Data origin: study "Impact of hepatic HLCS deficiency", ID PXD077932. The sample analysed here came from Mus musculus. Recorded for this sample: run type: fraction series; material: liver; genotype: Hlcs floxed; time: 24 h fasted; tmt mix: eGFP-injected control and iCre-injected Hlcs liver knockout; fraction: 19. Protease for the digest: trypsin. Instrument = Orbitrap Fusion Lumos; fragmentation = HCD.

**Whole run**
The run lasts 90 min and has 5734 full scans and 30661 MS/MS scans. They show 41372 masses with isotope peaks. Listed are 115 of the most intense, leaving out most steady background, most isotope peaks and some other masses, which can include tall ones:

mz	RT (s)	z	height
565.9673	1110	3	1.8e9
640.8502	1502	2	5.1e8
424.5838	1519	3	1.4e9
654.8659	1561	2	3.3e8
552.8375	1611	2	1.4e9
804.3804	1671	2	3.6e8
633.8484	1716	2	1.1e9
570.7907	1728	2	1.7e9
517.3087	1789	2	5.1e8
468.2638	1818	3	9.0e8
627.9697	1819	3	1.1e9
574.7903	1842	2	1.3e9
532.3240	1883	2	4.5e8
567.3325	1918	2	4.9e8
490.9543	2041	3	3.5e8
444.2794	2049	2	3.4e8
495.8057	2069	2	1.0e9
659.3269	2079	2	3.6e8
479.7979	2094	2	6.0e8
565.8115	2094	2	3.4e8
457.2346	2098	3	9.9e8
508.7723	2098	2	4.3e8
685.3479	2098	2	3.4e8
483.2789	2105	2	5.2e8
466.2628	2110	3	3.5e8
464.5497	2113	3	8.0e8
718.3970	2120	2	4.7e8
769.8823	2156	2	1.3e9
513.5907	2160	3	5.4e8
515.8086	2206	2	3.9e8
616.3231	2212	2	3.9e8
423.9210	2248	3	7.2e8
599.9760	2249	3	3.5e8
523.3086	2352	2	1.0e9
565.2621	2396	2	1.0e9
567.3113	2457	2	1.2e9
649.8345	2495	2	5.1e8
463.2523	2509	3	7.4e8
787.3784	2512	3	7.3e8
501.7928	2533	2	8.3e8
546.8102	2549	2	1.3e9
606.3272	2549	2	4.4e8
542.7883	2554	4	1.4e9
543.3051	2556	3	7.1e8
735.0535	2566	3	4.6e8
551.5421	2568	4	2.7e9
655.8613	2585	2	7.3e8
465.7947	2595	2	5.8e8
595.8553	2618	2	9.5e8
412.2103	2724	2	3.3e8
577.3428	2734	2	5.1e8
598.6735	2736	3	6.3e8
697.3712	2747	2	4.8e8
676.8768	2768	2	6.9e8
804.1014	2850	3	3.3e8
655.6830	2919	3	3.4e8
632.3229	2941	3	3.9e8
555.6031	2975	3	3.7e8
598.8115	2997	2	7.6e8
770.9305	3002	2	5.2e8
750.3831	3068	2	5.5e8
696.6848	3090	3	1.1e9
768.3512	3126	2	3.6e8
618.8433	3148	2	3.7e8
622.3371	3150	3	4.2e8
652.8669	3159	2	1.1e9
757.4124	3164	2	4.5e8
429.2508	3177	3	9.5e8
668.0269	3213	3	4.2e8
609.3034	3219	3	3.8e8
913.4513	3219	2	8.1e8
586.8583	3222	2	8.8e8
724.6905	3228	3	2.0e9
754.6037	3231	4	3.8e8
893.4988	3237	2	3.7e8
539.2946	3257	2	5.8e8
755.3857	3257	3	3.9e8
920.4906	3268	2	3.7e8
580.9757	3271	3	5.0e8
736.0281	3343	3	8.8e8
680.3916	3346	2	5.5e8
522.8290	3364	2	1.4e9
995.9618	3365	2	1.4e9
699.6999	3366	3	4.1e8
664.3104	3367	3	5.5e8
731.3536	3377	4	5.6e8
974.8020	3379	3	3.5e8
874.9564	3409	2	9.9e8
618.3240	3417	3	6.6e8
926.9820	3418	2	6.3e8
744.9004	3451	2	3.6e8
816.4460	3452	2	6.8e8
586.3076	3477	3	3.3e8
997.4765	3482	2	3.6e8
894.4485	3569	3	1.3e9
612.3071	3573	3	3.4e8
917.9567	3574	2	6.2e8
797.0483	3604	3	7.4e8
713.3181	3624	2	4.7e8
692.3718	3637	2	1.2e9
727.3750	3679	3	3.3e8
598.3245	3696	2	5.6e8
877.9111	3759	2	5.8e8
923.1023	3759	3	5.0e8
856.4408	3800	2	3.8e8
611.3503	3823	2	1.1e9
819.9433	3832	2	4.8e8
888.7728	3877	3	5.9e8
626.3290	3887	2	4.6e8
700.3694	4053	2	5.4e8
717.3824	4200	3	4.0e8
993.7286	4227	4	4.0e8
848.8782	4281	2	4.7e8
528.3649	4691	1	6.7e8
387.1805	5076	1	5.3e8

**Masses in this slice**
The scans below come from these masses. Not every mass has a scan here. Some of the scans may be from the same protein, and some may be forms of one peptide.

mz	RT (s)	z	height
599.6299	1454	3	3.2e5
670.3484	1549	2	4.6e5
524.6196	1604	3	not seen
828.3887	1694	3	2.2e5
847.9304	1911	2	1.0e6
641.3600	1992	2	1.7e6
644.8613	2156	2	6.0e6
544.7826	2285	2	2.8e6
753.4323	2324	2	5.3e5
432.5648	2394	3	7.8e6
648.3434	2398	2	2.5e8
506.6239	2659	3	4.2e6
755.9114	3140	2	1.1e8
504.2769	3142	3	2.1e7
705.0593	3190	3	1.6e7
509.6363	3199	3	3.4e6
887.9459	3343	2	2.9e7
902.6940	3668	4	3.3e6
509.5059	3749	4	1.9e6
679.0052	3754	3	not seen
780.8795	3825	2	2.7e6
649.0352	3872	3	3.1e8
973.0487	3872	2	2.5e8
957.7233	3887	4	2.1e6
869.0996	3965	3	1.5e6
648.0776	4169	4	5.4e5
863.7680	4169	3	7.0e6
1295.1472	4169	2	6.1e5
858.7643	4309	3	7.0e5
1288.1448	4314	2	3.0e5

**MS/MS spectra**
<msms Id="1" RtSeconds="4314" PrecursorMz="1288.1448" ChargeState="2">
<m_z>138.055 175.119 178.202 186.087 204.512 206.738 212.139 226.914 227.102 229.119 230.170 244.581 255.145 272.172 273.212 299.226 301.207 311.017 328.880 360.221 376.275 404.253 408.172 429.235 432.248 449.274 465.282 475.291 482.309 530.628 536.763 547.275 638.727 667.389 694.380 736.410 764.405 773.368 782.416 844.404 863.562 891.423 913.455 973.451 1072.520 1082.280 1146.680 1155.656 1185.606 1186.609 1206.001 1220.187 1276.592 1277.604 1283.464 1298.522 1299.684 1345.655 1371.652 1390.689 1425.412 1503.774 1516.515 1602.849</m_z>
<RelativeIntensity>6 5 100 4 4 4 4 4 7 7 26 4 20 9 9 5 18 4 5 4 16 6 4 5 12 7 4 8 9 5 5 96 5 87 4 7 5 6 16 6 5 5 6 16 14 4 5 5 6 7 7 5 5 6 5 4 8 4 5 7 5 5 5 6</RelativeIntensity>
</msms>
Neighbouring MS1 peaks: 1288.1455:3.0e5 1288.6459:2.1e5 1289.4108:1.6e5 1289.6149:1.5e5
Hits:
#1 (+229.16)-AMDPEAEVLLAYEMN(+0.98)GQPLPR via the M+1 peak | 0.90
Ions assigned: 175.119 [y1], 186.087 [int(GQ)], 227.102 [int(PE)], 229.119 [int(EV)], 230.170 [cleaved tag], 255.145 [y2-NH3], 272.172 [y2], 273.212 [a1], 301.207 [b1], 404.253 [a2], 432.248 [b2], 465.282 [y4-NH3], 482.309 [y4], 547.275 [b3], 667.389 [y6], 773.368 [b5], 782.416 [y7], 844.404 [b6], 913.455 [y8], 973.451 [b7], 1072.520 [b8], 1185.606 [b9], 1186.609 [b9 isotope], 1276.592 [y11], 1277.604 [y11 isotope]

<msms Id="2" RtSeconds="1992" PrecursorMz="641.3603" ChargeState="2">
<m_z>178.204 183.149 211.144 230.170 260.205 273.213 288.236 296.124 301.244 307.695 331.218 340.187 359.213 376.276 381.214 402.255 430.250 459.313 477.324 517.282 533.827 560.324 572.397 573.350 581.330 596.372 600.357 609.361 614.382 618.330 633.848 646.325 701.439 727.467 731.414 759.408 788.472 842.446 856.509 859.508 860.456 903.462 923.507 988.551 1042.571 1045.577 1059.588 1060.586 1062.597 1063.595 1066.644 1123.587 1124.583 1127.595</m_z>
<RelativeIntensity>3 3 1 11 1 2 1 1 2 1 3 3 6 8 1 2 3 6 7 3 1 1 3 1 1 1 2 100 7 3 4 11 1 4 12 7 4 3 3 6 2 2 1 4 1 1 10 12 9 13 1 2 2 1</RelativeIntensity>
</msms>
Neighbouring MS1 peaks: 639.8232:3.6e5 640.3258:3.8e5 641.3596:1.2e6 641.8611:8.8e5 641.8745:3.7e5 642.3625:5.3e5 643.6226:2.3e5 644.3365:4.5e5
Hits:
#1 (+229.16)-EASEIM(+15.99)K(+229.16) | 0.90
Ions assigned: 230.170 [cleaved tag], 331.218 [a1], 359.213 [b1], 376.276 [y1], 402.255 [a2], 430.250 [b2], 459.313 [y2-CH4SO], 517.282 [b3], 572.397 [y3-CH4SO], 609.361 [prec-CH4SO++], 618.330 [a4], 646.325 [b4], 701.439 [y4-CH4SO], 731.414 [a5], 759.408 [b5], 788.472 [y5-CH4SO], 842.446 [b6-CH4SO], 859.508 [y6-CH4SO], 923.507 [y6]

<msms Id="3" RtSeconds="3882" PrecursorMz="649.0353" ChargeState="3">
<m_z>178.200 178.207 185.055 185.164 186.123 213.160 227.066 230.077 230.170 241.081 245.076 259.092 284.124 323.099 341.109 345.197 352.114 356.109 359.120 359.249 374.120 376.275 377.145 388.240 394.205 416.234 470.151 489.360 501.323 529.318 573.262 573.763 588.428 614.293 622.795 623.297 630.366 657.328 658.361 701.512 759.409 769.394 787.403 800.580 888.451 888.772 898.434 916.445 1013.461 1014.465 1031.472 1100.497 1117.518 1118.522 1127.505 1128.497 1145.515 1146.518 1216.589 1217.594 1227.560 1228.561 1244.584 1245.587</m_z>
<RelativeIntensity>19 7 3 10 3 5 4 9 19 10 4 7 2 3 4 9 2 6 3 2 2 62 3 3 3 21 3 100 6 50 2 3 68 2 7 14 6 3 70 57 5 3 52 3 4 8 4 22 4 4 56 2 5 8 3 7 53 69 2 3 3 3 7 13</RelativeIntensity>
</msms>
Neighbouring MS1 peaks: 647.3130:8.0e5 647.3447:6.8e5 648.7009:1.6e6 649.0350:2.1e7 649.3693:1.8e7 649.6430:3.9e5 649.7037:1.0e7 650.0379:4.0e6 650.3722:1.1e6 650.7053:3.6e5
Hits:
#1 (+229.16)-DALEEEDNVLVLK(+229.16) | 0.99
Ions assigned: 185.164 [int(VL-CO)], 213.160 [int(VL)], 227.066 [int(ED-H2O)], 230.077 [int(DN)], 230.170 [cleaved tag], 241.081 [int(EE-H2O)], 245.076 [int(ED)], 259.092 [int(EE)], 341.109 [int(EDN-H2O)], 345.197 [b1], 356.109 [int(EED-H2O)], 359.120 [int(EDN)], 359.249 [y1-NH3], 374.120 [int(EED)], 376.275 [y1], 388.240 [a2], 416.234 [b2], 489.360 [y2], 501.323 [a3], 529.318 [b3], 588.428 [y3], 630.366 [a4], 658.361 [b4], 701.512 [y4], 759.409 [a5], 769.394 [b5-H2O], 787.403 [b5], 800.580 [y5], 888.451 [a6], 898.434 [b6-H2O], 916.445 [b6], 1013.461 [b7-H2O], 1014.465 [b7-H2O isotope], 1031.472 [b7], 1117.518 [a8], 1127.505 [b8-H2O], 1128.497 [b8-NH3], 1145.515 [b8], 1146.518 [b8 isotope], 1216.589 [a9], 1227.560 [b9-NH3], 1228.561 [b9-NH3 isotope], 1244.584 [b9]

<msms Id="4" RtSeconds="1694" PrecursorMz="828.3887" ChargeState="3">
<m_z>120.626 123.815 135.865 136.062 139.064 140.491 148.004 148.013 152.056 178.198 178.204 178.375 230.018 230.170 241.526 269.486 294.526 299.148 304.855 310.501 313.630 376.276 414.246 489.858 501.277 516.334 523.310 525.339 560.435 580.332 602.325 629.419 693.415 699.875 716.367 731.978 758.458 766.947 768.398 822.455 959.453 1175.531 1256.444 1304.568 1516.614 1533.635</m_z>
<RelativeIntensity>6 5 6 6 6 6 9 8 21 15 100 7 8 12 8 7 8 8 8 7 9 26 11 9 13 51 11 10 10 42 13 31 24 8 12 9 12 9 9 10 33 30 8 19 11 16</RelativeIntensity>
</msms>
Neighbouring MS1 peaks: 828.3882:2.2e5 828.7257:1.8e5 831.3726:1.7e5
Hits:
#1 RASVSTNQDTDENDQELGM(+15.99)K(+229.16) | 0.99
Ions assigned: 230.170 [cleaved tag], 376.276 [y1], 414.246 [b4], 501.277 [b5], 516.334 [y3-CH4SO], 523.310 [y2], 580.332 [y3], 602.325 [b6], 629.419 [y4-CH4SO], 693.415 [y4], 716.367 [b7], 758.458 [y5-CH4SO], 822.455 [y5], 959.453 [b9], 1175.531 [b11], 1304.568 [b12], 1516.614 [b14-NH3], 1533.635 [b14]

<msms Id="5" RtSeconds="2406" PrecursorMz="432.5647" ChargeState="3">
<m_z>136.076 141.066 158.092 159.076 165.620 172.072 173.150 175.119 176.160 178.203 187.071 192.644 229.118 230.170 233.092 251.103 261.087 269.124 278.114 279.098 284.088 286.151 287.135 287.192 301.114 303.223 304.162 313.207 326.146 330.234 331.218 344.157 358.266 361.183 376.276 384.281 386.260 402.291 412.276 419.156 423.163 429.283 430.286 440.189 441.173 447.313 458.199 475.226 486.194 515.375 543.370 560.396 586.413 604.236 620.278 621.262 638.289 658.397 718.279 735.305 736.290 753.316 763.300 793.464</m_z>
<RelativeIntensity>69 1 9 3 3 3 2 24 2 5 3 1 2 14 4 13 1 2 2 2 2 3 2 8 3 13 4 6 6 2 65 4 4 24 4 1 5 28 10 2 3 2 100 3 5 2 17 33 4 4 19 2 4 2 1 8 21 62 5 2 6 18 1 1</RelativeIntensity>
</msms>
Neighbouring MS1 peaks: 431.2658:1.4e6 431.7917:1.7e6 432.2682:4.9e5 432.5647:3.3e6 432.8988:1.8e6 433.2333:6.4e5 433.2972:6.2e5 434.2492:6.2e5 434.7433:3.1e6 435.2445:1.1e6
Hits:
#1 (+229.16)-TVIDYNGER | 0.99
Ions assigned: 136.076 [immonium Y], 158.092 [y1-NH3], 159.076 [int(GE-CO)], 172.072 [int(NG)], 175.119 [y1], 187.071 [int(GE)], 229.118 [int(ID)], 230.170 [cleaved tag], 251.103 [int(DY-CO)], 278.114 [int(YN)], 279.098 [int(DY)], 286.151 [y2-H2O], 287.135 [y2-NH3], 301.114 [int(NGE)], 303.223 [a1], 304.162 [y2], 331.218 [b1], 344.157 [y3-NH3], 361.183 [y3], 402.291 [a2], 412.276 [b2-H2O], 430.286 [b2], 458.199 [y4-NH3], 475.226 [y4], 515.375 [a3], 543.370 [b3], 620.278 [y5-H2O], 621.262 [y5-NH3], 638.289 [y5], 658.397 [b4], 735.305 [y6-H2O], 736.290 [y6-NH3], 753.316 [y6]

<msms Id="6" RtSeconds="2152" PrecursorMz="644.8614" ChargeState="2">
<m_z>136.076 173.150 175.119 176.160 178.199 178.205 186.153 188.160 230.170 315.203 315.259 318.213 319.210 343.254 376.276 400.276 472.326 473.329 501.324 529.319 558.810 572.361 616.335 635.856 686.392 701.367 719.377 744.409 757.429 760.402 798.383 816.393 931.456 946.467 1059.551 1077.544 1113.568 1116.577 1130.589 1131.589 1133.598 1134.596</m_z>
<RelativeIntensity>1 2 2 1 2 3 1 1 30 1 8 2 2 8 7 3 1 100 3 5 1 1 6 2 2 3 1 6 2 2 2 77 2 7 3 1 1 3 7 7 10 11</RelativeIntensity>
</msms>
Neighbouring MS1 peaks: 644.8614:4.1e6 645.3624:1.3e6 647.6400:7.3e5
Hits:
#1 (+229.16)-IGEDGDPK(+229.16) | 0.99
Ions assigned: 230.170 [cleaved tag], 315.259 [a1], 343.254 [b1], 376.276 [y1], 400.276 [b2], 473.329 [y2], 501.324 [a3], 529.319 [b3], 635.856 [prec-H2O++], 701.367 [b5], 760.402 [y5], 798.383 [b6-H2O], 816.393 [b6], 946.467 [y7]

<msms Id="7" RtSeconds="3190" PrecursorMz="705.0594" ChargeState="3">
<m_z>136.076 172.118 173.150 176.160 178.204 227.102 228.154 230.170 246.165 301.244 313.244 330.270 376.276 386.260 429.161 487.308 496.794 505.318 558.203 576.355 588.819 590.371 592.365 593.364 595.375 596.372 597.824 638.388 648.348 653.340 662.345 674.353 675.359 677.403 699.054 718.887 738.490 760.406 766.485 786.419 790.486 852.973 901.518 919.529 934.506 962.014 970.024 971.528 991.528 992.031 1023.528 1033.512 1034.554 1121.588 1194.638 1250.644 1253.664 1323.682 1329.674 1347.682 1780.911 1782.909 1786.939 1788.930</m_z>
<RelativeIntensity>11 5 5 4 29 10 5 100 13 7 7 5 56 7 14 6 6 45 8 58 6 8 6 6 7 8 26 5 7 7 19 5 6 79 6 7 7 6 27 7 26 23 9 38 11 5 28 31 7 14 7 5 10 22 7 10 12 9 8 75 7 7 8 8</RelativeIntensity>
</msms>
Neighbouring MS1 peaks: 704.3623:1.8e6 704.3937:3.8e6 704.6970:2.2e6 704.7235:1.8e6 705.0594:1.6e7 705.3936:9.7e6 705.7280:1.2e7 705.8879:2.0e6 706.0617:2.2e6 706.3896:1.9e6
Hits: no confident match

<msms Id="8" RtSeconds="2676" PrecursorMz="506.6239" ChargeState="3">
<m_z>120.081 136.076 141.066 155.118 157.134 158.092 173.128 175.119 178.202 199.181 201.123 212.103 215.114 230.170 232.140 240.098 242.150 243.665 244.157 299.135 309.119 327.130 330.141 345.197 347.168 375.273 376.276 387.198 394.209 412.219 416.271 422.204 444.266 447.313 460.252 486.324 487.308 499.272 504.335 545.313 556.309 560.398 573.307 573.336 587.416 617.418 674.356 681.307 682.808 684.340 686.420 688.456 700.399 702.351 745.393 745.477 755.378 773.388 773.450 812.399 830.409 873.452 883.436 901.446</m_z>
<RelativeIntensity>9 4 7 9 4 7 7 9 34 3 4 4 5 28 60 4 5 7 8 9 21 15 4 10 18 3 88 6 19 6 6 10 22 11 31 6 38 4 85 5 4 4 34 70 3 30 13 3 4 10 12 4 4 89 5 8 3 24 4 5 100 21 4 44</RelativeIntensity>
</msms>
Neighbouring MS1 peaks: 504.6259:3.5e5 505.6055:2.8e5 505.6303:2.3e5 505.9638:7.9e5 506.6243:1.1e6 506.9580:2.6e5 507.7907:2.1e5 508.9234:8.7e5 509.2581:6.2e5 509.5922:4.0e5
Hits:
#1 (+229.16)-DVEEAGALQK(+229.16) | 0.99
Ions assigned: 230.170 [cleaved tag], 242.150 [int(LQ)], 244.157 [y2-NH3++], 345.197 [b1], 376.276 [y1], 416.271 [a2], 444.266 [b2], 486.324 [y2-H2O], 487.308 [y2-NH3], 504.335 [y2], 545.313 [a3], 573.307 [b3], 617.418 [y3], 674.356 [a4], 684.340 [b4-H2O], 688.456 [y4], 702.351 [b4], 745.393 [a5], 745.477 [y5], 755.378 [b5-H2O], 773.388 [b5], 812.399 [b6-H2O], 830.409 [b6], 873.452 [a7], 883.436 [b7-H2O], 901.446 [b7]

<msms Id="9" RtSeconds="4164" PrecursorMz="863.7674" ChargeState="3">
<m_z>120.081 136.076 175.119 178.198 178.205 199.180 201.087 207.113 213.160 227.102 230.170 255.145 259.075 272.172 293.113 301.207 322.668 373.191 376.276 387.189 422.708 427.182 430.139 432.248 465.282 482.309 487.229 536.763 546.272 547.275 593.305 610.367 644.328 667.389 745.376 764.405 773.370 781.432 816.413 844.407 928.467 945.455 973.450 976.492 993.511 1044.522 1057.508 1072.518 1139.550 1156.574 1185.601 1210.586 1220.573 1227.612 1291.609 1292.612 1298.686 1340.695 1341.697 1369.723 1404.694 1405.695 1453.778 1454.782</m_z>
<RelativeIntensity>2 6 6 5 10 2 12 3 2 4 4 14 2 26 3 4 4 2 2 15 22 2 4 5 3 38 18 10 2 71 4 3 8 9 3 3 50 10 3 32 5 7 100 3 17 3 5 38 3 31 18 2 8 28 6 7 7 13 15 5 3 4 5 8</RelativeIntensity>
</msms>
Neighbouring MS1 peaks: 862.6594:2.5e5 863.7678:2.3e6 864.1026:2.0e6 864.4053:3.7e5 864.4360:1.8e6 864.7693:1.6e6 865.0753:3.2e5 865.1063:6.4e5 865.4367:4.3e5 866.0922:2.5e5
Hits:
#1 (+229.16)-AMDPEAEVLLAYEM(+15.99)NGQPLPR | 0.99
Ions assigned: 136.076 [immonium Y], 175.119 [y1], 201.087 [int(EA)], 213.160 [int(VL)], 227.102 [int(PE)], 230.170 [cleaved tag], 255.145 [y2-NH3], 272.172 [y2], 293.113 [int(YE)], 301.207 [b1], 427.182 [int(PEAE)], 432.248 [b2], 465.282 [y4-NH3], 482.309 [y4], 547.275 [b3], 610.367 [y5], 644.328 [b4], 667.389 [y6], 745.376 [a5], 764.405 [y7-NH3], 773.370 [b5], 781.432 [y7], 816.413 [a6], 844.407 [b6], 928.467 [y8], 945.455 [a7], 973.450 [b7], 993.511 [y9-CH4SO], 1044.522 [a8], 1057.508 [y9], 1072.518 [b8], 1156.574 [y10-CH4SO], 1185.601 [b9], 1220.573 [y10], 1227.612 [y11-CH4SO], 1291.609 [y11], 1292.612 [y11 isotope], 1298.686 [b10], 1340.695 [y12-CH4SO], 1341.697 [y12-CH4SO isotope], 1369.723 [b11], 1404.694 [y12], 1405.695 [y12 isotope], 1453.778 [y13-CH4SO], 1454.782 [y13-CH4SO isotope]

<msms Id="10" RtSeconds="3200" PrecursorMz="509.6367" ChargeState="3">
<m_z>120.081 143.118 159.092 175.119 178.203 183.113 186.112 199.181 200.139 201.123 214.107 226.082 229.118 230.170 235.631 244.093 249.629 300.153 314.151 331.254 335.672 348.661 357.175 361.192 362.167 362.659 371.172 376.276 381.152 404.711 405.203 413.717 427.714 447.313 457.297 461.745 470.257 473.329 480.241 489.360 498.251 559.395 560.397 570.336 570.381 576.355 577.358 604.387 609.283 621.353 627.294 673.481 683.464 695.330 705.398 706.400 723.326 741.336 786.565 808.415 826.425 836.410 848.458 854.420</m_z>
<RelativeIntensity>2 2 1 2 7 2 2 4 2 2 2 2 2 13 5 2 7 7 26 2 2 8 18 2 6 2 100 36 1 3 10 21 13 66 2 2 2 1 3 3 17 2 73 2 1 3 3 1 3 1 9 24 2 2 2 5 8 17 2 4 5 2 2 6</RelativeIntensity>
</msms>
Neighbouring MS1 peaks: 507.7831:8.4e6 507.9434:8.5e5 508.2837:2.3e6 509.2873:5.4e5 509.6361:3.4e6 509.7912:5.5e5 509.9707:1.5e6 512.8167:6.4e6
Hits:
#1 (+229.16)-DH(+15.99)ENIIIAK(+229.16) | 0.55
Ions assigned: 226.082 [int(EN-H2O)], 230.170 [cleaved tag], 244.093 [int(EN)], 249.629 [b2++], 314.151 [b3++], 357.175 [int(ENI)], 362.167 [b4-H2O++], 362.659 [b4-NH3++], 371.172 [b4++], 376.276 [y1], 427.714 [b5++], 447.313 [y2], 470.257 [a2], 480.241 [b2-H2O], 498.251 [b2], 560.397 [y3], 609.283 [b3-H2O], 627.294 [b3], 673.481 [y4], 723.326 [b4-H2O], 741.336 [b4], 786.565 [y5], 826.425 [a5], 836.410 [b5-H2O], 854.420 [b5]

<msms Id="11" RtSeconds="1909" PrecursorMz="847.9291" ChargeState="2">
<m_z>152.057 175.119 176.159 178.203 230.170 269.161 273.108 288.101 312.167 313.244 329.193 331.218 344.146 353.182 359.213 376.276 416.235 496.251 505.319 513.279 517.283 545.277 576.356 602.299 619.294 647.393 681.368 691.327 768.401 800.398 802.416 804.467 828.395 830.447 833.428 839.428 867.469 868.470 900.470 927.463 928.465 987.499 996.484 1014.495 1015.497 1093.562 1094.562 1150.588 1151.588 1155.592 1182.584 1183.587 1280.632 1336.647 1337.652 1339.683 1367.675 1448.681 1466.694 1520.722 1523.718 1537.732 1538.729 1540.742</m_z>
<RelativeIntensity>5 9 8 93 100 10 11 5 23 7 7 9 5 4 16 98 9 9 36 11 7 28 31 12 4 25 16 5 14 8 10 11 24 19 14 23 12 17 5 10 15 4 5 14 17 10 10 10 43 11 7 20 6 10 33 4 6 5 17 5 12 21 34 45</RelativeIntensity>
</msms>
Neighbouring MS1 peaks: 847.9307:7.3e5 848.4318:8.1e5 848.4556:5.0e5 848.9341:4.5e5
Hits:
#1 (+229.16)-EGEGPEVSPAPSPGR | 0.99
Ions assigned: 175.119 [y1], 230.170 [cleaved tag], 312.167 [y3-NH3], 329.193 [y3], 331.218 [a1], 353.182 [int(SPAP)], 359.213 [b1], 416.235 [b2], 496.251 [y5-NH3], 513.279 [y5], 517.283 [a3], 545.277 [b3], 602.299 [b4], 681.368 [y7], 768.401 [y8], 800.398 [a6], 828.395 [b6], 867.469 [y9], 927.463 [b7], 996.484 [b8-H2O], 1014.495 [b8], 1015.497 [b8 isotope], 1093.562 [y11], 1094.562 [y11 isotope], 1150.588 [y12], 1182.584 [b10], 1336.647 [y14]

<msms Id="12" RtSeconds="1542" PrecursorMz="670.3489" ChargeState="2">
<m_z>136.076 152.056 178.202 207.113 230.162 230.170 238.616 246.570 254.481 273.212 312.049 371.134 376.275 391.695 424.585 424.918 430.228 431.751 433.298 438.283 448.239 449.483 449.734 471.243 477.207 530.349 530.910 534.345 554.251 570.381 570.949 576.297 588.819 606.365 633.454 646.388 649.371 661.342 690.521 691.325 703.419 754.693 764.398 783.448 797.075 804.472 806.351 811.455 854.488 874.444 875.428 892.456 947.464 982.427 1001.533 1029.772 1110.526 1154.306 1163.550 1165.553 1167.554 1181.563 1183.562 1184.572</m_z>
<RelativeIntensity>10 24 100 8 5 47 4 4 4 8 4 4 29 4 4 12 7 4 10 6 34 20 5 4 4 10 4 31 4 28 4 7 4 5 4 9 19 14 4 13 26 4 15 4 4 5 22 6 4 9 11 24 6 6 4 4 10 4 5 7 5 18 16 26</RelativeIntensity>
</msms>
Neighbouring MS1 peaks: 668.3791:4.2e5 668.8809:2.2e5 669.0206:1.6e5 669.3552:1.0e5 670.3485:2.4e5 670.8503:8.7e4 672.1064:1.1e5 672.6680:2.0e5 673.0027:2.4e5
Hits:
#1 (+229.16)-W(+31.99)QDDTGK(+229.16) | 0.90
Ions assigned: 230.170 [cleaved tag], 376.275 [y1], 433.298 [y2], 448.239 [b1], 534.345 [y3], 576.297 [b2], 649.371 [y4], 661.342 [prec-H2O++], 691.325 [b3], 764.398 [y5], 806.351 [b4], 874.444 [y6-H2O], 875.428 [y6-NH3], 892.456 [y6]

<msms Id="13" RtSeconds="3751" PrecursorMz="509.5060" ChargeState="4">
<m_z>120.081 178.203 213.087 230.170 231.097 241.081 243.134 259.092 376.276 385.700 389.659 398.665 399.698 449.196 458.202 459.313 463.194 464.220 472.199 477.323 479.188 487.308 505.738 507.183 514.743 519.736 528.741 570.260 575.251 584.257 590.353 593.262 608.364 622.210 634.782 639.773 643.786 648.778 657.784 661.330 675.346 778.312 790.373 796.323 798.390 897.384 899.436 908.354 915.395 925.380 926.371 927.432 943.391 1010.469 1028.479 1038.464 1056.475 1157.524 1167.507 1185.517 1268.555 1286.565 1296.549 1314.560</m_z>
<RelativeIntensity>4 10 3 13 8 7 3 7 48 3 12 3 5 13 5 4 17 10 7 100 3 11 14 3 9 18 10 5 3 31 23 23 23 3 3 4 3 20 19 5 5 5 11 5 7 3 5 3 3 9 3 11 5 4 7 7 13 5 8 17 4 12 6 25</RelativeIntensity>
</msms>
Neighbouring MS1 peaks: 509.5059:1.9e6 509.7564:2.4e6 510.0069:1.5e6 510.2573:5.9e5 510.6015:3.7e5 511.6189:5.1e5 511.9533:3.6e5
Hits:
#1 EEEHDRFLEEIMTK(+229.16) | 0.99
Ions assigned: 120.081 [immonium F], 230.170 [cleaved tag], 231.097 [a2], 241.081 [b2-H2O], 243.134 [int(LE)], 259.092 [b2], 376.276 [y1], 389.659 [b6-H2O++], 398.665 [b6++], 459.313 [y2-H2O], 463.194 [b7-H2O++], 472.199 [b7++], 477.323 [y2], 507.183 [b4-H2O], 519.736 [b8-H2O++], 528.741 [b8++], 584.257 [b9-H2O++], 590.353 [y3-H2O], 593.262 [b9++], 608.364 [y3], 622.210 [b5-H2O], 648.778 [b10-H2O++], 657.784 [b10++], 778.312 [b6-H2O], 796.323 [b6], 915.395 [a7], 925.380 [b7-H2O], 926.371 [b7-NH3], 943.391 [b7], 1028.479 [a8], 1038.464 [b8-H2O], 1056.475 [b8], 1157.524 [a9], 1167.507 [b9-H2O], 1185.517 [b9], 1286.565 [a10], 1296.549 [b10-H2O], 1314.560 [b10]

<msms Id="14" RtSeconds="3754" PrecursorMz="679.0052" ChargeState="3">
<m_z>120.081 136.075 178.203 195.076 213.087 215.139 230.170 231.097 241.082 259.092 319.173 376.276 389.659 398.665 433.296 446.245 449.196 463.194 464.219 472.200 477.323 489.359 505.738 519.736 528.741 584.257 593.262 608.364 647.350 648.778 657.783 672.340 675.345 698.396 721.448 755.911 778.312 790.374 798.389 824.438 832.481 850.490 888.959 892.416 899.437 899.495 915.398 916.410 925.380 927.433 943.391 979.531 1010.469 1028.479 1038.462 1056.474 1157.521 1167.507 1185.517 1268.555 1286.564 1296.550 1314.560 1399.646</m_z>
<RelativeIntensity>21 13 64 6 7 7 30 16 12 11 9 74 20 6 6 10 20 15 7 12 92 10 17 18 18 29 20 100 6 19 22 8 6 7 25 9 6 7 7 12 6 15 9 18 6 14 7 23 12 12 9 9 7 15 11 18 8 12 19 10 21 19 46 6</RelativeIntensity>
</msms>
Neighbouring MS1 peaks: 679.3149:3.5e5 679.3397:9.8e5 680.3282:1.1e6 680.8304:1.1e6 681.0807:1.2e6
Same neutral mass as scan 13, at another charge and at about the same time. Recurring here: scan 13's b8++, b9, b9++, b10, b10++, y1, y2 and y3.
Hits:
#1 EEEHDRFLEEIMTK(+229.16) | 0.99
Ions assigned: 120.081 [immonium F], 230.170 [cleaved tag], 231.097 [a2], 241.082 [b2-H2O], 259.092 [b2], 376.276 [y1], 389.659 [b6-H2O++], 398.665 [b6++], 463.194 [b7-H2O++], 472.200 [b7++], 477.323 [y2], 519.736 [b8-H2O++], 528.741 [b8++], 584.257 [b9-H2O++], 593.262 [b9++], 608.364 [y3], 648.778 [b10-H2O++], 657.783 [b10++], 698.396 [y9++], 721.448 [y4], 755.911 [y10++], 778.312 [b6-H2O], 824.438 [y11++], 832.481 [y5-H2O], 850.490 [y5], 888.959 [y12++], 915.398 [a7], 925.380 [b7-H2O], 943.391 [b7], 979.531 [y6], 1028.479 [a8], 1038.462 [b8-H2O], 1056.474 [b8], 1157.521 [a9], 1167.507 [b9-H2O], 1185.517 [b9], 1286.564 [a10], 1296.550 [b10-H2O], 1314.560 [b10]

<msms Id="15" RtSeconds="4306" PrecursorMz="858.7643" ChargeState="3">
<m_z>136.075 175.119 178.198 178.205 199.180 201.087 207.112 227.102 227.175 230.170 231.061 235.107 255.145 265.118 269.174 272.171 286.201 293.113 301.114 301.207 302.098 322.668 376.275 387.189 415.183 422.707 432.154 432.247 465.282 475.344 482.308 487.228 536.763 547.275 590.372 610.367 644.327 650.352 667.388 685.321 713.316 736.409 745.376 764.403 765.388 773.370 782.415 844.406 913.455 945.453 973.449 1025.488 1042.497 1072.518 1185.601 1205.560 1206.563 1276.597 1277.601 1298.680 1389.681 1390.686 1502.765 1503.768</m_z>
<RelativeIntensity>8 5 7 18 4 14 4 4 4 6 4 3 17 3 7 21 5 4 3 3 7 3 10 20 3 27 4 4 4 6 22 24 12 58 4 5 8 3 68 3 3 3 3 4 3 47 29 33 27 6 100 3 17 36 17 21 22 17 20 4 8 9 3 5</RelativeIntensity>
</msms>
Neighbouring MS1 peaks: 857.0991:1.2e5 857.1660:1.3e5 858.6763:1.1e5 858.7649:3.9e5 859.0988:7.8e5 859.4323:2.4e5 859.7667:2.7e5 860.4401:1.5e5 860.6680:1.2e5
Relative to scan 9, this peptide measures about 15.01 Da lighter. The peaks in common include scan 9's b8, b9, b10, y1, y2, y4, y5 and y6. Moved by the same mass: that scan's y8 to 913.455, y9 to 1042.497, y10 to 1205.560, y11 to 1276.597, y12 to 1389.681.
Hits:
#1 (+229.16)-AMDPEAEVLLAYEMN(+0.98)GQPLPR | 0.99
Ions assigned: 136.075 [immonium Y], 175.119 [y1], 199.180 [int(LL-CO)], 201.087 [int(EA)], 207.112 [int(AY-CO)], 227.102 [int(PE)], 227.175 [int(LL)], 230.170 [cleaved tag], 235.107 [int(AY)], 255.145 [y2-NH3], 265.118 [int(YE-CO)], 272.171 [y2], 293.113 [int(YE)], 301.114 [int(N(+0.98)GQ)], 301.207 [b1], 432.154 [int(MN(+0.98)GQ)], 432.247 [b2], 465.282 [y4-NH3], 482.308 [y4], 547.275 [b3], 610.367 [y5], 644.327 [b4], 667.388 [y6], 745.376 [a5], 765.388 [y7-NH3], 773.370 [b5], 782.415 [y7], 844.406 [b6], 913.455 [y8], 945.453 [a7], 973.449 [b7], 1042.497 [y9], 1072.518 [b8], 1185.601 [b9], 1205.560 [y10], 1206.563 [y10 isotope], 1276.597 [y11], 1277.601 [y11 isotope], 1298.680 [b10], 1389.681 [y12], 1390.686 [y12 isotope], 1502.765 [y13]

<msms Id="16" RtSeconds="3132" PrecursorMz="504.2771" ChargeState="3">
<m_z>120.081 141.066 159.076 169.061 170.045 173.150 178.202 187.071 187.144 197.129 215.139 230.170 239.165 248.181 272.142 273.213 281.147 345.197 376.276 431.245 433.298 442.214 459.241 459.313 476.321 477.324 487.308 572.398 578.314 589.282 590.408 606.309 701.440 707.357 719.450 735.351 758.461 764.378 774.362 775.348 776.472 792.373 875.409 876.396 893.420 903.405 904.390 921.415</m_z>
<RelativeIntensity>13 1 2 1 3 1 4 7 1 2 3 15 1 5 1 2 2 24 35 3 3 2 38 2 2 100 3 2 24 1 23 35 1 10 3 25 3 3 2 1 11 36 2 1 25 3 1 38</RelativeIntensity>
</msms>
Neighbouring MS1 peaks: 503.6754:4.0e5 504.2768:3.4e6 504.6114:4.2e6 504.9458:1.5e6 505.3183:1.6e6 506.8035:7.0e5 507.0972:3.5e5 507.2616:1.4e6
Hits:
#1 (+229.16)-N(+0.98)NFEGEITK(+229.16) | 0.98
Ions assigned: 120.081 [immonium F], 159.076 [int(EG-CO)], 169.061 [int(EG-H2O)], 187.071 [int(EG)], 187.144 [int(IT-CO)], 197.129 [int(IT-H2O)], 215.139 [int(IT)], 230.170 [cleaved tag], 239.165 [y2++], 345.197 [b1], 376.276 [y1], 431.245 [a2], 442.214 [b2-NH3], 459.241 [b2], 459.313 [y2-H2O], 477.324 [y2], 572.398 [y3-H2O], 578.314 [a3], 589.282 [b3-NH3], 590.408 [y3], 606.309 [b3], 701.440 [y4-H2O], 707.357 [a4], 719.450 [y4], 735.351 [b4], 758.461 [y5-H2O], 764.378 [a5], 774.362 [b5-H2O], 775.348 [b5-NH3], 776.472 [y5], 792.373 [b5], 893.420 [a6], 903.405 [b6-H2O], 904.390 [b6-NH3], 921.415 [b6]

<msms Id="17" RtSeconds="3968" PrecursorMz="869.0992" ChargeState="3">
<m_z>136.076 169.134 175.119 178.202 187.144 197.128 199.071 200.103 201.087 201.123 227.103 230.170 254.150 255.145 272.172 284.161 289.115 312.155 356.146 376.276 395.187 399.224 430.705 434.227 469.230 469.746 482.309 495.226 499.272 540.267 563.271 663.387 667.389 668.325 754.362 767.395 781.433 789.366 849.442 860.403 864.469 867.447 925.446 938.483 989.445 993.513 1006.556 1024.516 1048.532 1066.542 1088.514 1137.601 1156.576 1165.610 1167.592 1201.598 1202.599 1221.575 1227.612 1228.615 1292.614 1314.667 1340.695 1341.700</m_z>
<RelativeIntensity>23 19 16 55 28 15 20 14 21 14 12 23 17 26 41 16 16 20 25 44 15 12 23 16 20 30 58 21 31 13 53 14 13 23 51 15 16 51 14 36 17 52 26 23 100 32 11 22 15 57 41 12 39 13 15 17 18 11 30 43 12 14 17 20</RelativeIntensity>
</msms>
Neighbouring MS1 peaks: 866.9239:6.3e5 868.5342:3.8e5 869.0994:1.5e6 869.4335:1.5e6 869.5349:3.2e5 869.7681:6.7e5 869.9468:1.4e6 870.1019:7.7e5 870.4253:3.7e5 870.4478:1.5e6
Against scan 9, the neutral mass is about 16.00 Da heavier. Shared peaks include scan 9's y1, y2, y4, y6 and y7. Moved by the same mass: that scan's b3 to 563.271, b5 to 789.366, b6 to 860.403, b7 to 989.445, b8 to 1088.514.
Hits:
#1 (+229.16)-AM(+15.99)DPEAEVLLAYEM(+15.99)NGQPLPR | 0.99
Ions assigned: 136.076 [immonium Y], 175.119 [y1], 230.170 [cleaved tag], 255.145 [y2-NH3], 272.172 [y2], 482.309 [y4], 499.272 [b3-CH4SO], 563.271 [b3], 667.389 [y6], 781.433 [y7], 789.366 [b5], 860.403 [b6], 864.469 [y8-CH4SO], 925.446 [b7-CH4SO], 989.445 [b7], 993.513 [y9-CH4SO], 1024.516 [b8-CH4SO], 1088.514 [b8], 1137.601 [b9-CH4SO], 1156.576 [y10-CH4SO], 1201.598 [b9], 1202.599 [b9 isotope], 1227.612 [y11-CH4SO], 1228.615 [y11-CH4SO isotope], 1340.695 [y12-CH4SO], 1341.700 [y12-CH4SO isotope]

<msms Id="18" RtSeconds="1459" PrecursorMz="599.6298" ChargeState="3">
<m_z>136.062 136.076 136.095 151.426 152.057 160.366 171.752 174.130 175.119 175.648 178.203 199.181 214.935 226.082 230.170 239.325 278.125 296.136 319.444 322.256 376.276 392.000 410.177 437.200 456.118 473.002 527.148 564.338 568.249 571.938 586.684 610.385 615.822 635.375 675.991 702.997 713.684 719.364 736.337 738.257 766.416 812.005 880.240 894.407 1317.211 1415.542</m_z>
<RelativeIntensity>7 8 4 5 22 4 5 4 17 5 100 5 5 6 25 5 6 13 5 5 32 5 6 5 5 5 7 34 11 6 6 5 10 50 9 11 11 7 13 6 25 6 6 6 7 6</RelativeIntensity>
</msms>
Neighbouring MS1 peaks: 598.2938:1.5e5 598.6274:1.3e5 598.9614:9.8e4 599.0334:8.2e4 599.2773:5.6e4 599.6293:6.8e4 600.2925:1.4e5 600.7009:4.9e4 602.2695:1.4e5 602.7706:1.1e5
Hits:
#1 SAHGTNPASAHMAGMK(+229.16) | 0.99
Ions assigned: 230.170 [cleaved tag], 278.125 [b3-H2O], 296.136 [b3], 376.276 [y1], 410.177 [int(HGTN)], 564.338 [y3], 568.249 [b6], 635.375 [y4], 736.337 [b8], 766.416 [y5], 894.407 [b10]

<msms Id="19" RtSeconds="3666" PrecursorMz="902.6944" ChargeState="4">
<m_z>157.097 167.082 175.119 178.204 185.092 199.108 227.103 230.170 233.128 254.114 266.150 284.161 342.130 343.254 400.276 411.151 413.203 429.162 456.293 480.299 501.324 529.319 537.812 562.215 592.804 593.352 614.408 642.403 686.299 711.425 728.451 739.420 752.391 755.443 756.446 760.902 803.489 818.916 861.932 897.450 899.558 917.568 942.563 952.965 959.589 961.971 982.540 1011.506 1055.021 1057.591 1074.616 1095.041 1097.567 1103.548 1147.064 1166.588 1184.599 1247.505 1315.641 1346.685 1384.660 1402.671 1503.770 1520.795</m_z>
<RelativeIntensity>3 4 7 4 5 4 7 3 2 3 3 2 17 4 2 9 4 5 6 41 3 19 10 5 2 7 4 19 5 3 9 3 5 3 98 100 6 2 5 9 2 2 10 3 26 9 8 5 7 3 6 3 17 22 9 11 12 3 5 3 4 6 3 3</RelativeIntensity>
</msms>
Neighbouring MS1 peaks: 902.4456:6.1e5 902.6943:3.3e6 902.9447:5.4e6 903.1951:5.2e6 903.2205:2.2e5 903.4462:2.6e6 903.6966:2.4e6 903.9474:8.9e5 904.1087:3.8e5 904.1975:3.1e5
Hits:
#1 (+229.16)-IGELNPEDSMSPSVEASDPYADDPIRHPALR | 0.99
Ions assigned: 157.097 [int(SP-CO)], 167.082 [int(SP-H2O)], 175.119 [y1], 185.092 [int(SP)], 199.108 [int(PE-CO)], 227.103 [int(PE)], 230.170 [cleaved tag], 266.150 [int(PSV-H2O)], 284.161 [int(PSV)], 342.130 [int(PED)], 343.254 [b1], 400.276 [b2], 413.203 [int(PSVE)], 429.162 [int(PEDS)], 456.293 [y4], 480.299 [y8++], 501.324 [a3], 529.319 [b3], 537.812 [y9++], 562.215 [int(PYADD)], 593.352 [y5], 614.408 [a4], 642.403 [b4], 728.451 [a5], 739.420 [b5-NH3], 752.391 [y13-NH3++], 756.446 [b5], 760.902 [y13++], 861.932 [y15++], 897.450 [y16++], 942.563 [y8-NH3], 952.965 [y17-H2O++], 959.589 [y8], 961.971 [y17++], 982.540 [b7], 1011.506 [y18++], 1055.021 [y19++], 1057.591 [y9-NH3], 1074.616 [y9], 1095.041 [y20-NH3++], 1097.567 [b8], 1103.548 [y20++], 1147.064 [y21++], 1166.588 [b9-H2O], 1184.599 [b9], 1315.641 [b10], 1384.660 [b11-H2O], 1402.671 [b11], 1503.770 [y13-NH3], 1520.795 [y13]

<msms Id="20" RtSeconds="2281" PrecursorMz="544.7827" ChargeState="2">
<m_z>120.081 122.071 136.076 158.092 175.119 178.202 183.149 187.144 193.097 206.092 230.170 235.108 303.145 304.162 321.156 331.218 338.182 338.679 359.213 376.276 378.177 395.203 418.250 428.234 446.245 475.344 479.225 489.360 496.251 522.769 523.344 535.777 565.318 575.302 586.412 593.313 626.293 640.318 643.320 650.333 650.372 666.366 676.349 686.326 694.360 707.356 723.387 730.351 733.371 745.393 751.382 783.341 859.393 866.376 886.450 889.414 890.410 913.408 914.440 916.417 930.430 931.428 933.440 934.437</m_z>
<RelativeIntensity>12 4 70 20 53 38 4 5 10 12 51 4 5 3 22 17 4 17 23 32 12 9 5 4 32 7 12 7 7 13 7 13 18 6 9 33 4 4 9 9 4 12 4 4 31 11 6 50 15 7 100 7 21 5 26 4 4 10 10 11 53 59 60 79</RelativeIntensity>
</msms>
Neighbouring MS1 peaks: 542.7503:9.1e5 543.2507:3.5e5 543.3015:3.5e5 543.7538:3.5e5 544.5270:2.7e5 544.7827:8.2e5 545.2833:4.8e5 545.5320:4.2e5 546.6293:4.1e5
Hits:
#1 (+229.16)-ESFTGYR | 0.99
Ions assigned: 120.081 [immonium F], 136.076 [immonium Y], 158.092 [y1-NH3], 175.119 [y1], 230.170 [cleaved tag], 235.108 [int(SF)], 321.156 [y2-NH3], 331.218 [a1], 338.182 [y2], 359.213 [b1], 378.177 [y3-NH3], 395.203 [y3], 418.250 [a2], 428.234 [b2-H2O], 446.245 [b2], 479.225 [y4-NH3], 496.251 [y4], 535.777 [prec-H2O++], 565.318 [a3], 575.302 [b3-H2O], 593.313 [b3], 626.293 [y5-NH3], 643.320 [y5], 666.366 [a4], 676.349 [b4-H2O], 694.360 [b4], 723.387 [a5], 730.351 [y6], 733.371 [b5-H2O], 751.382 [b5], 886.450 [a6], 914.440 [b6]

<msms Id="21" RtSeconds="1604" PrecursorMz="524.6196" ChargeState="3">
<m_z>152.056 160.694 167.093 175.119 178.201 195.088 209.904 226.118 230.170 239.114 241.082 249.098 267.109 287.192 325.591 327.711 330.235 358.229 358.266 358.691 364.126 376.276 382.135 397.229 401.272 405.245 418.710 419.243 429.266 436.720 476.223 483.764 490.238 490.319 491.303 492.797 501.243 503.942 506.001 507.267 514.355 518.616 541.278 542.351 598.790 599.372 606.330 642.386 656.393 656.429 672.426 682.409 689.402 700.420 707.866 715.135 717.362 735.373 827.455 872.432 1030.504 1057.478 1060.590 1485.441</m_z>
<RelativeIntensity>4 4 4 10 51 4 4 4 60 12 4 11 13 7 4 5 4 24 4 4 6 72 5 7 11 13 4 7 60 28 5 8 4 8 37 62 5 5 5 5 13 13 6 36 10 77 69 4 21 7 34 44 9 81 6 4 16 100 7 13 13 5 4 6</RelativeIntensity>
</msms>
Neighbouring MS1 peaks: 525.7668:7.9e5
Hits:
#1 (+229.16)-GAAIGTHEDDK(+229.16) | 0.99
Ions assigned: 230.170 [cleaved tag], 239.114 [int(TH)], 249.098 [int(HE-H2O)], 267.109 [int(HE)], 287.192 [b1], 330.235 [a2], 358.229 [b2], 358.266 [y1-H2O], 364.126 [int(HED-H2O)], 376.276 [y1], 382.135 [int(HED)], 401.272 [a3], 419.243 [b7++], 429.266 [b3], 436.720 [y5++], 483.764 [b8++], 491.303 [y2], 514.355 [a4], 518.616 [prec-H2O+++], 541.278 [b9++], 542.351 [b4], 598.790 [b10++], 599.372 [b5], 606.330 [y3], 672.426 [a6], 682.409 [b6-H2O], 700.420 [b6], 717.362 [y4-H2O], 735.373 [y4], 872.432 [y5], 1030.504 [y7]

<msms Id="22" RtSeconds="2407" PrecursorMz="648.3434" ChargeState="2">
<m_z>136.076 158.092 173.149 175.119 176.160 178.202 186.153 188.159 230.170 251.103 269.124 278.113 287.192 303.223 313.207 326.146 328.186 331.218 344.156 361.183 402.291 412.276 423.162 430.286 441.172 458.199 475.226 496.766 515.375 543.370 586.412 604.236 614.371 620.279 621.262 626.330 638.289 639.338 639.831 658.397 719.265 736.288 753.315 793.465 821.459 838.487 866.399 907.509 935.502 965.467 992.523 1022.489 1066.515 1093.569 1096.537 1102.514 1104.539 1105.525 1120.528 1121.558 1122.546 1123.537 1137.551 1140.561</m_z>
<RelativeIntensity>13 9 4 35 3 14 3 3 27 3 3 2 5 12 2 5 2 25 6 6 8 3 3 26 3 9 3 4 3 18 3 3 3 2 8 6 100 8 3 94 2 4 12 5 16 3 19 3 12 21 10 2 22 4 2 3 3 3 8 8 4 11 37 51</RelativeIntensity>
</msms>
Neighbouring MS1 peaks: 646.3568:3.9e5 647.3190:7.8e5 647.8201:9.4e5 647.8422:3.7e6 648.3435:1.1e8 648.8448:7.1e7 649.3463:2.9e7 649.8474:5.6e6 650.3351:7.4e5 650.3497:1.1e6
Same neutral mass as scan 5, at another charge and at about the same time. The peaks in common include that scan's b2, b3, b4, y1, y3, y4, y5 and y6.
Hits:
#1 (+229.16)-TVIDYNGER | 0.99
Ions assigned: 136.076 [immonium Y], 158.092 [y1-NH3], 175.119 [y1], 230.170 [cleaved tag], 278.113 [int(YN)], 303.223 [a1], 328.186 [int(VID)], 331.218 [b1], 344.156 [y3-NH3], 361.183 [y3], 402.291 [a2], 412.276 [b2-H2O], 430.286 [b2], 458.199 [y4-NH3], 475.226 [y4], 515.375 [a3], 543.370 [b3], 620.279 [y5-H2O], 621.262 [y5-NH3], 638.289 [y5], 639.338 [prec-H2O++], 639.831 [prec-NH3++], 658.397 [b4], 736.288 [y6-NH3], 753.315 [y6], 793.465 [a5], 821.459 [b5], 866.399 [y7], 907.509 [a6], 935.502 [b6], 965.467 [y8], 992.523 [b7], 1093.569 [a8], 1104.539 [b8-NH3], 1121.558 [b8]

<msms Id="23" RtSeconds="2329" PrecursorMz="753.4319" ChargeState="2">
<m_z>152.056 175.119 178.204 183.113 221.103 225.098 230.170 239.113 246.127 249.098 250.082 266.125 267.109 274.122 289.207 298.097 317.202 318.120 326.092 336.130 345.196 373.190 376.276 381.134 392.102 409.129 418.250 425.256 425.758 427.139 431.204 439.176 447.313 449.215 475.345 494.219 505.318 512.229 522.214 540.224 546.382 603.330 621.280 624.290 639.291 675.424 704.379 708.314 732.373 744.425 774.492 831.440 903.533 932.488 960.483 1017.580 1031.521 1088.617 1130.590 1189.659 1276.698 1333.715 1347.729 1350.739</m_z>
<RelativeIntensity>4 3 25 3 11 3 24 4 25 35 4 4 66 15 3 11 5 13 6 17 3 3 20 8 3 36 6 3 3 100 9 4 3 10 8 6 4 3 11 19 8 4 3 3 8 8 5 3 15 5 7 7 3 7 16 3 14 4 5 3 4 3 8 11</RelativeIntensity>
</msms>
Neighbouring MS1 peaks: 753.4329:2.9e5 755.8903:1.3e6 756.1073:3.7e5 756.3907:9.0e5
Hits:
#1 (+229.16)-STANEVEAVK(+229.16) | 0.99
Ions assigned: 230.170 [cleaved tag], 289.207 [a1], 317.202 [b1], 376.276 [y1], 418.250 [b2], 475.345 [y2], 546.382 [y3], 603.330 [b4], 675.424 [y4], 704.379 [a5], 732.373 [b5], 744.425 [prec-H2O++], 774.492 [y5], 831.440 [b6], 903.533 [y6], 932.488 [a7], 960.483 [b7], 1017.580 [y7], 1031.521 [b8], 1088.617 [y8], 1130.590 [b9], 1189.659 [y9]

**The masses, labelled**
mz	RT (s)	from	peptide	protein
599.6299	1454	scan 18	SAHGTNPASAHMAGMK(+229.16)	Gldc
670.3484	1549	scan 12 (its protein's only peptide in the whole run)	(+229.16)-W(+31.99)QDDTGK(+229.16)	Rpl3 (rests on one peptide)
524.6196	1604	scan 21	(+229.16)-GAAIGTHEDDK(+229.16)	Impdh2
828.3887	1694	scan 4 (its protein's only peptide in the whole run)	RASVSTNQDTDENDQELGM(+15.99)K(+229.16)	Tnks1bp1 (rests on one peptide)
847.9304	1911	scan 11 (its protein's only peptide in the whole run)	(+229.16)-EGEGPEVSPAPSPGR	Gprin3 (rests on one peptide)
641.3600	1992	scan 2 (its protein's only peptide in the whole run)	(+229.16)-EASEIM(+15.99)K(+229.16)	Mapkapk2 (rests on one peptide)
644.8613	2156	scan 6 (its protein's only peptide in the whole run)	(+229.16)-IGEDGDPK(+229.16)	Rwdd4 (rests on one peptide)
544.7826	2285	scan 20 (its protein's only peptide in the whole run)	(+229.16)-ESFTGYR	Tmlhe (rests on one peptide)
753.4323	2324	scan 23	(+229.16)-STANEVEAVK(+229.16)	P4hb
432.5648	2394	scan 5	(+229.16)-TVIDYNGER	P4hb
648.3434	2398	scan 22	(+229.16)-TVIDYNGER	P4hb
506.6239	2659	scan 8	(+229.16)-DVEEAGALQK(+229.16)	Chm
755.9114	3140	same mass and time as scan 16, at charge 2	(+229.16)-N(+0.98)NFEGEITK(+229.16)	P4hb
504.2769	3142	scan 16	(+229.16)-N(+0.98)NFEGEITK(+229.16)	P4hb
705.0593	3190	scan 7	unknown	-
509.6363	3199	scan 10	(+229.16)-DH(+15.99)ENIIIAK(+229.16) (uncertain)	P4hb, if the peptide is right
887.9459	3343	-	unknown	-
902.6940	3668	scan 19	(+229.16)-IGELNPEDSMSPSVEASDPYADDPIRHPALR	Suox
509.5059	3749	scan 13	EEEHDRFLEEIMTK(+229.16)	Impdh2
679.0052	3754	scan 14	EEEHDRFLEEIMTK(+229.16)	Impdh2
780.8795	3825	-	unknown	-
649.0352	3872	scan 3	(+229.16)-DALEEEDNVLVLK(+229.16)	P4hb
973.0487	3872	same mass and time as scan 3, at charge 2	(+229.16)-DALEEEDNVLVLK(+229.16)	P4hb
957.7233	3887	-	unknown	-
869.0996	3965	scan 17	(+229.16)-AM(+15.99)DPEAEVLLAYEM(+15.99)NGQPLPR	Suox
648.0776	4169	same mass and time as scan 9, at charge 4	(+229.16)-AMDPEAEVLLAYEM(+15.99)NGQPLPR	Suox
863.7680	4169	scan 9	(+229.16)-AMDPEAEVLLAYEM(+15.99)NGQPLPR	Suox
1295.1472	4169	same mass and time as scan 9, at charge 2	(+229.16)-AMDPEAEVLLAYEM(+15.99)NGQPLPR	Suox
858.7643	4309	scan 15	(+229.16)-AMDPEAEVLLAYEMN(+0.98)GQPLPR	Suox
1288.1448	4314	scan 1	(+229.16)-AMDPEAEVLLAYEMN(+0.98)GQPLPR via the M+1 peak	Suox

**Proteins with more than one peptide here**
- Scans 1, 9, 15, 17 and 19: 2 peptides of Sulfite oxidase, mitochondrial (Suox, Q8R086). These scans cover residues 158-188 and 340-360 of its 546 residues.
- Scans 3, 5, 16, 22 and 23: 4 peptides of Protein disulfide-isomerase (P4hb, P09103). These scans cover residues 20-32, 216-224, 429-438 and 455-463 of its 509 residues. Scan 10 may belong here too.
- Scans 13, 14 and 21: 2 peptides of Inosine-5'-monophosphate dehydrogenase 2 (Impdh2, P24547). These scans cover residues 168-181 and 247-257 of its 514 residues.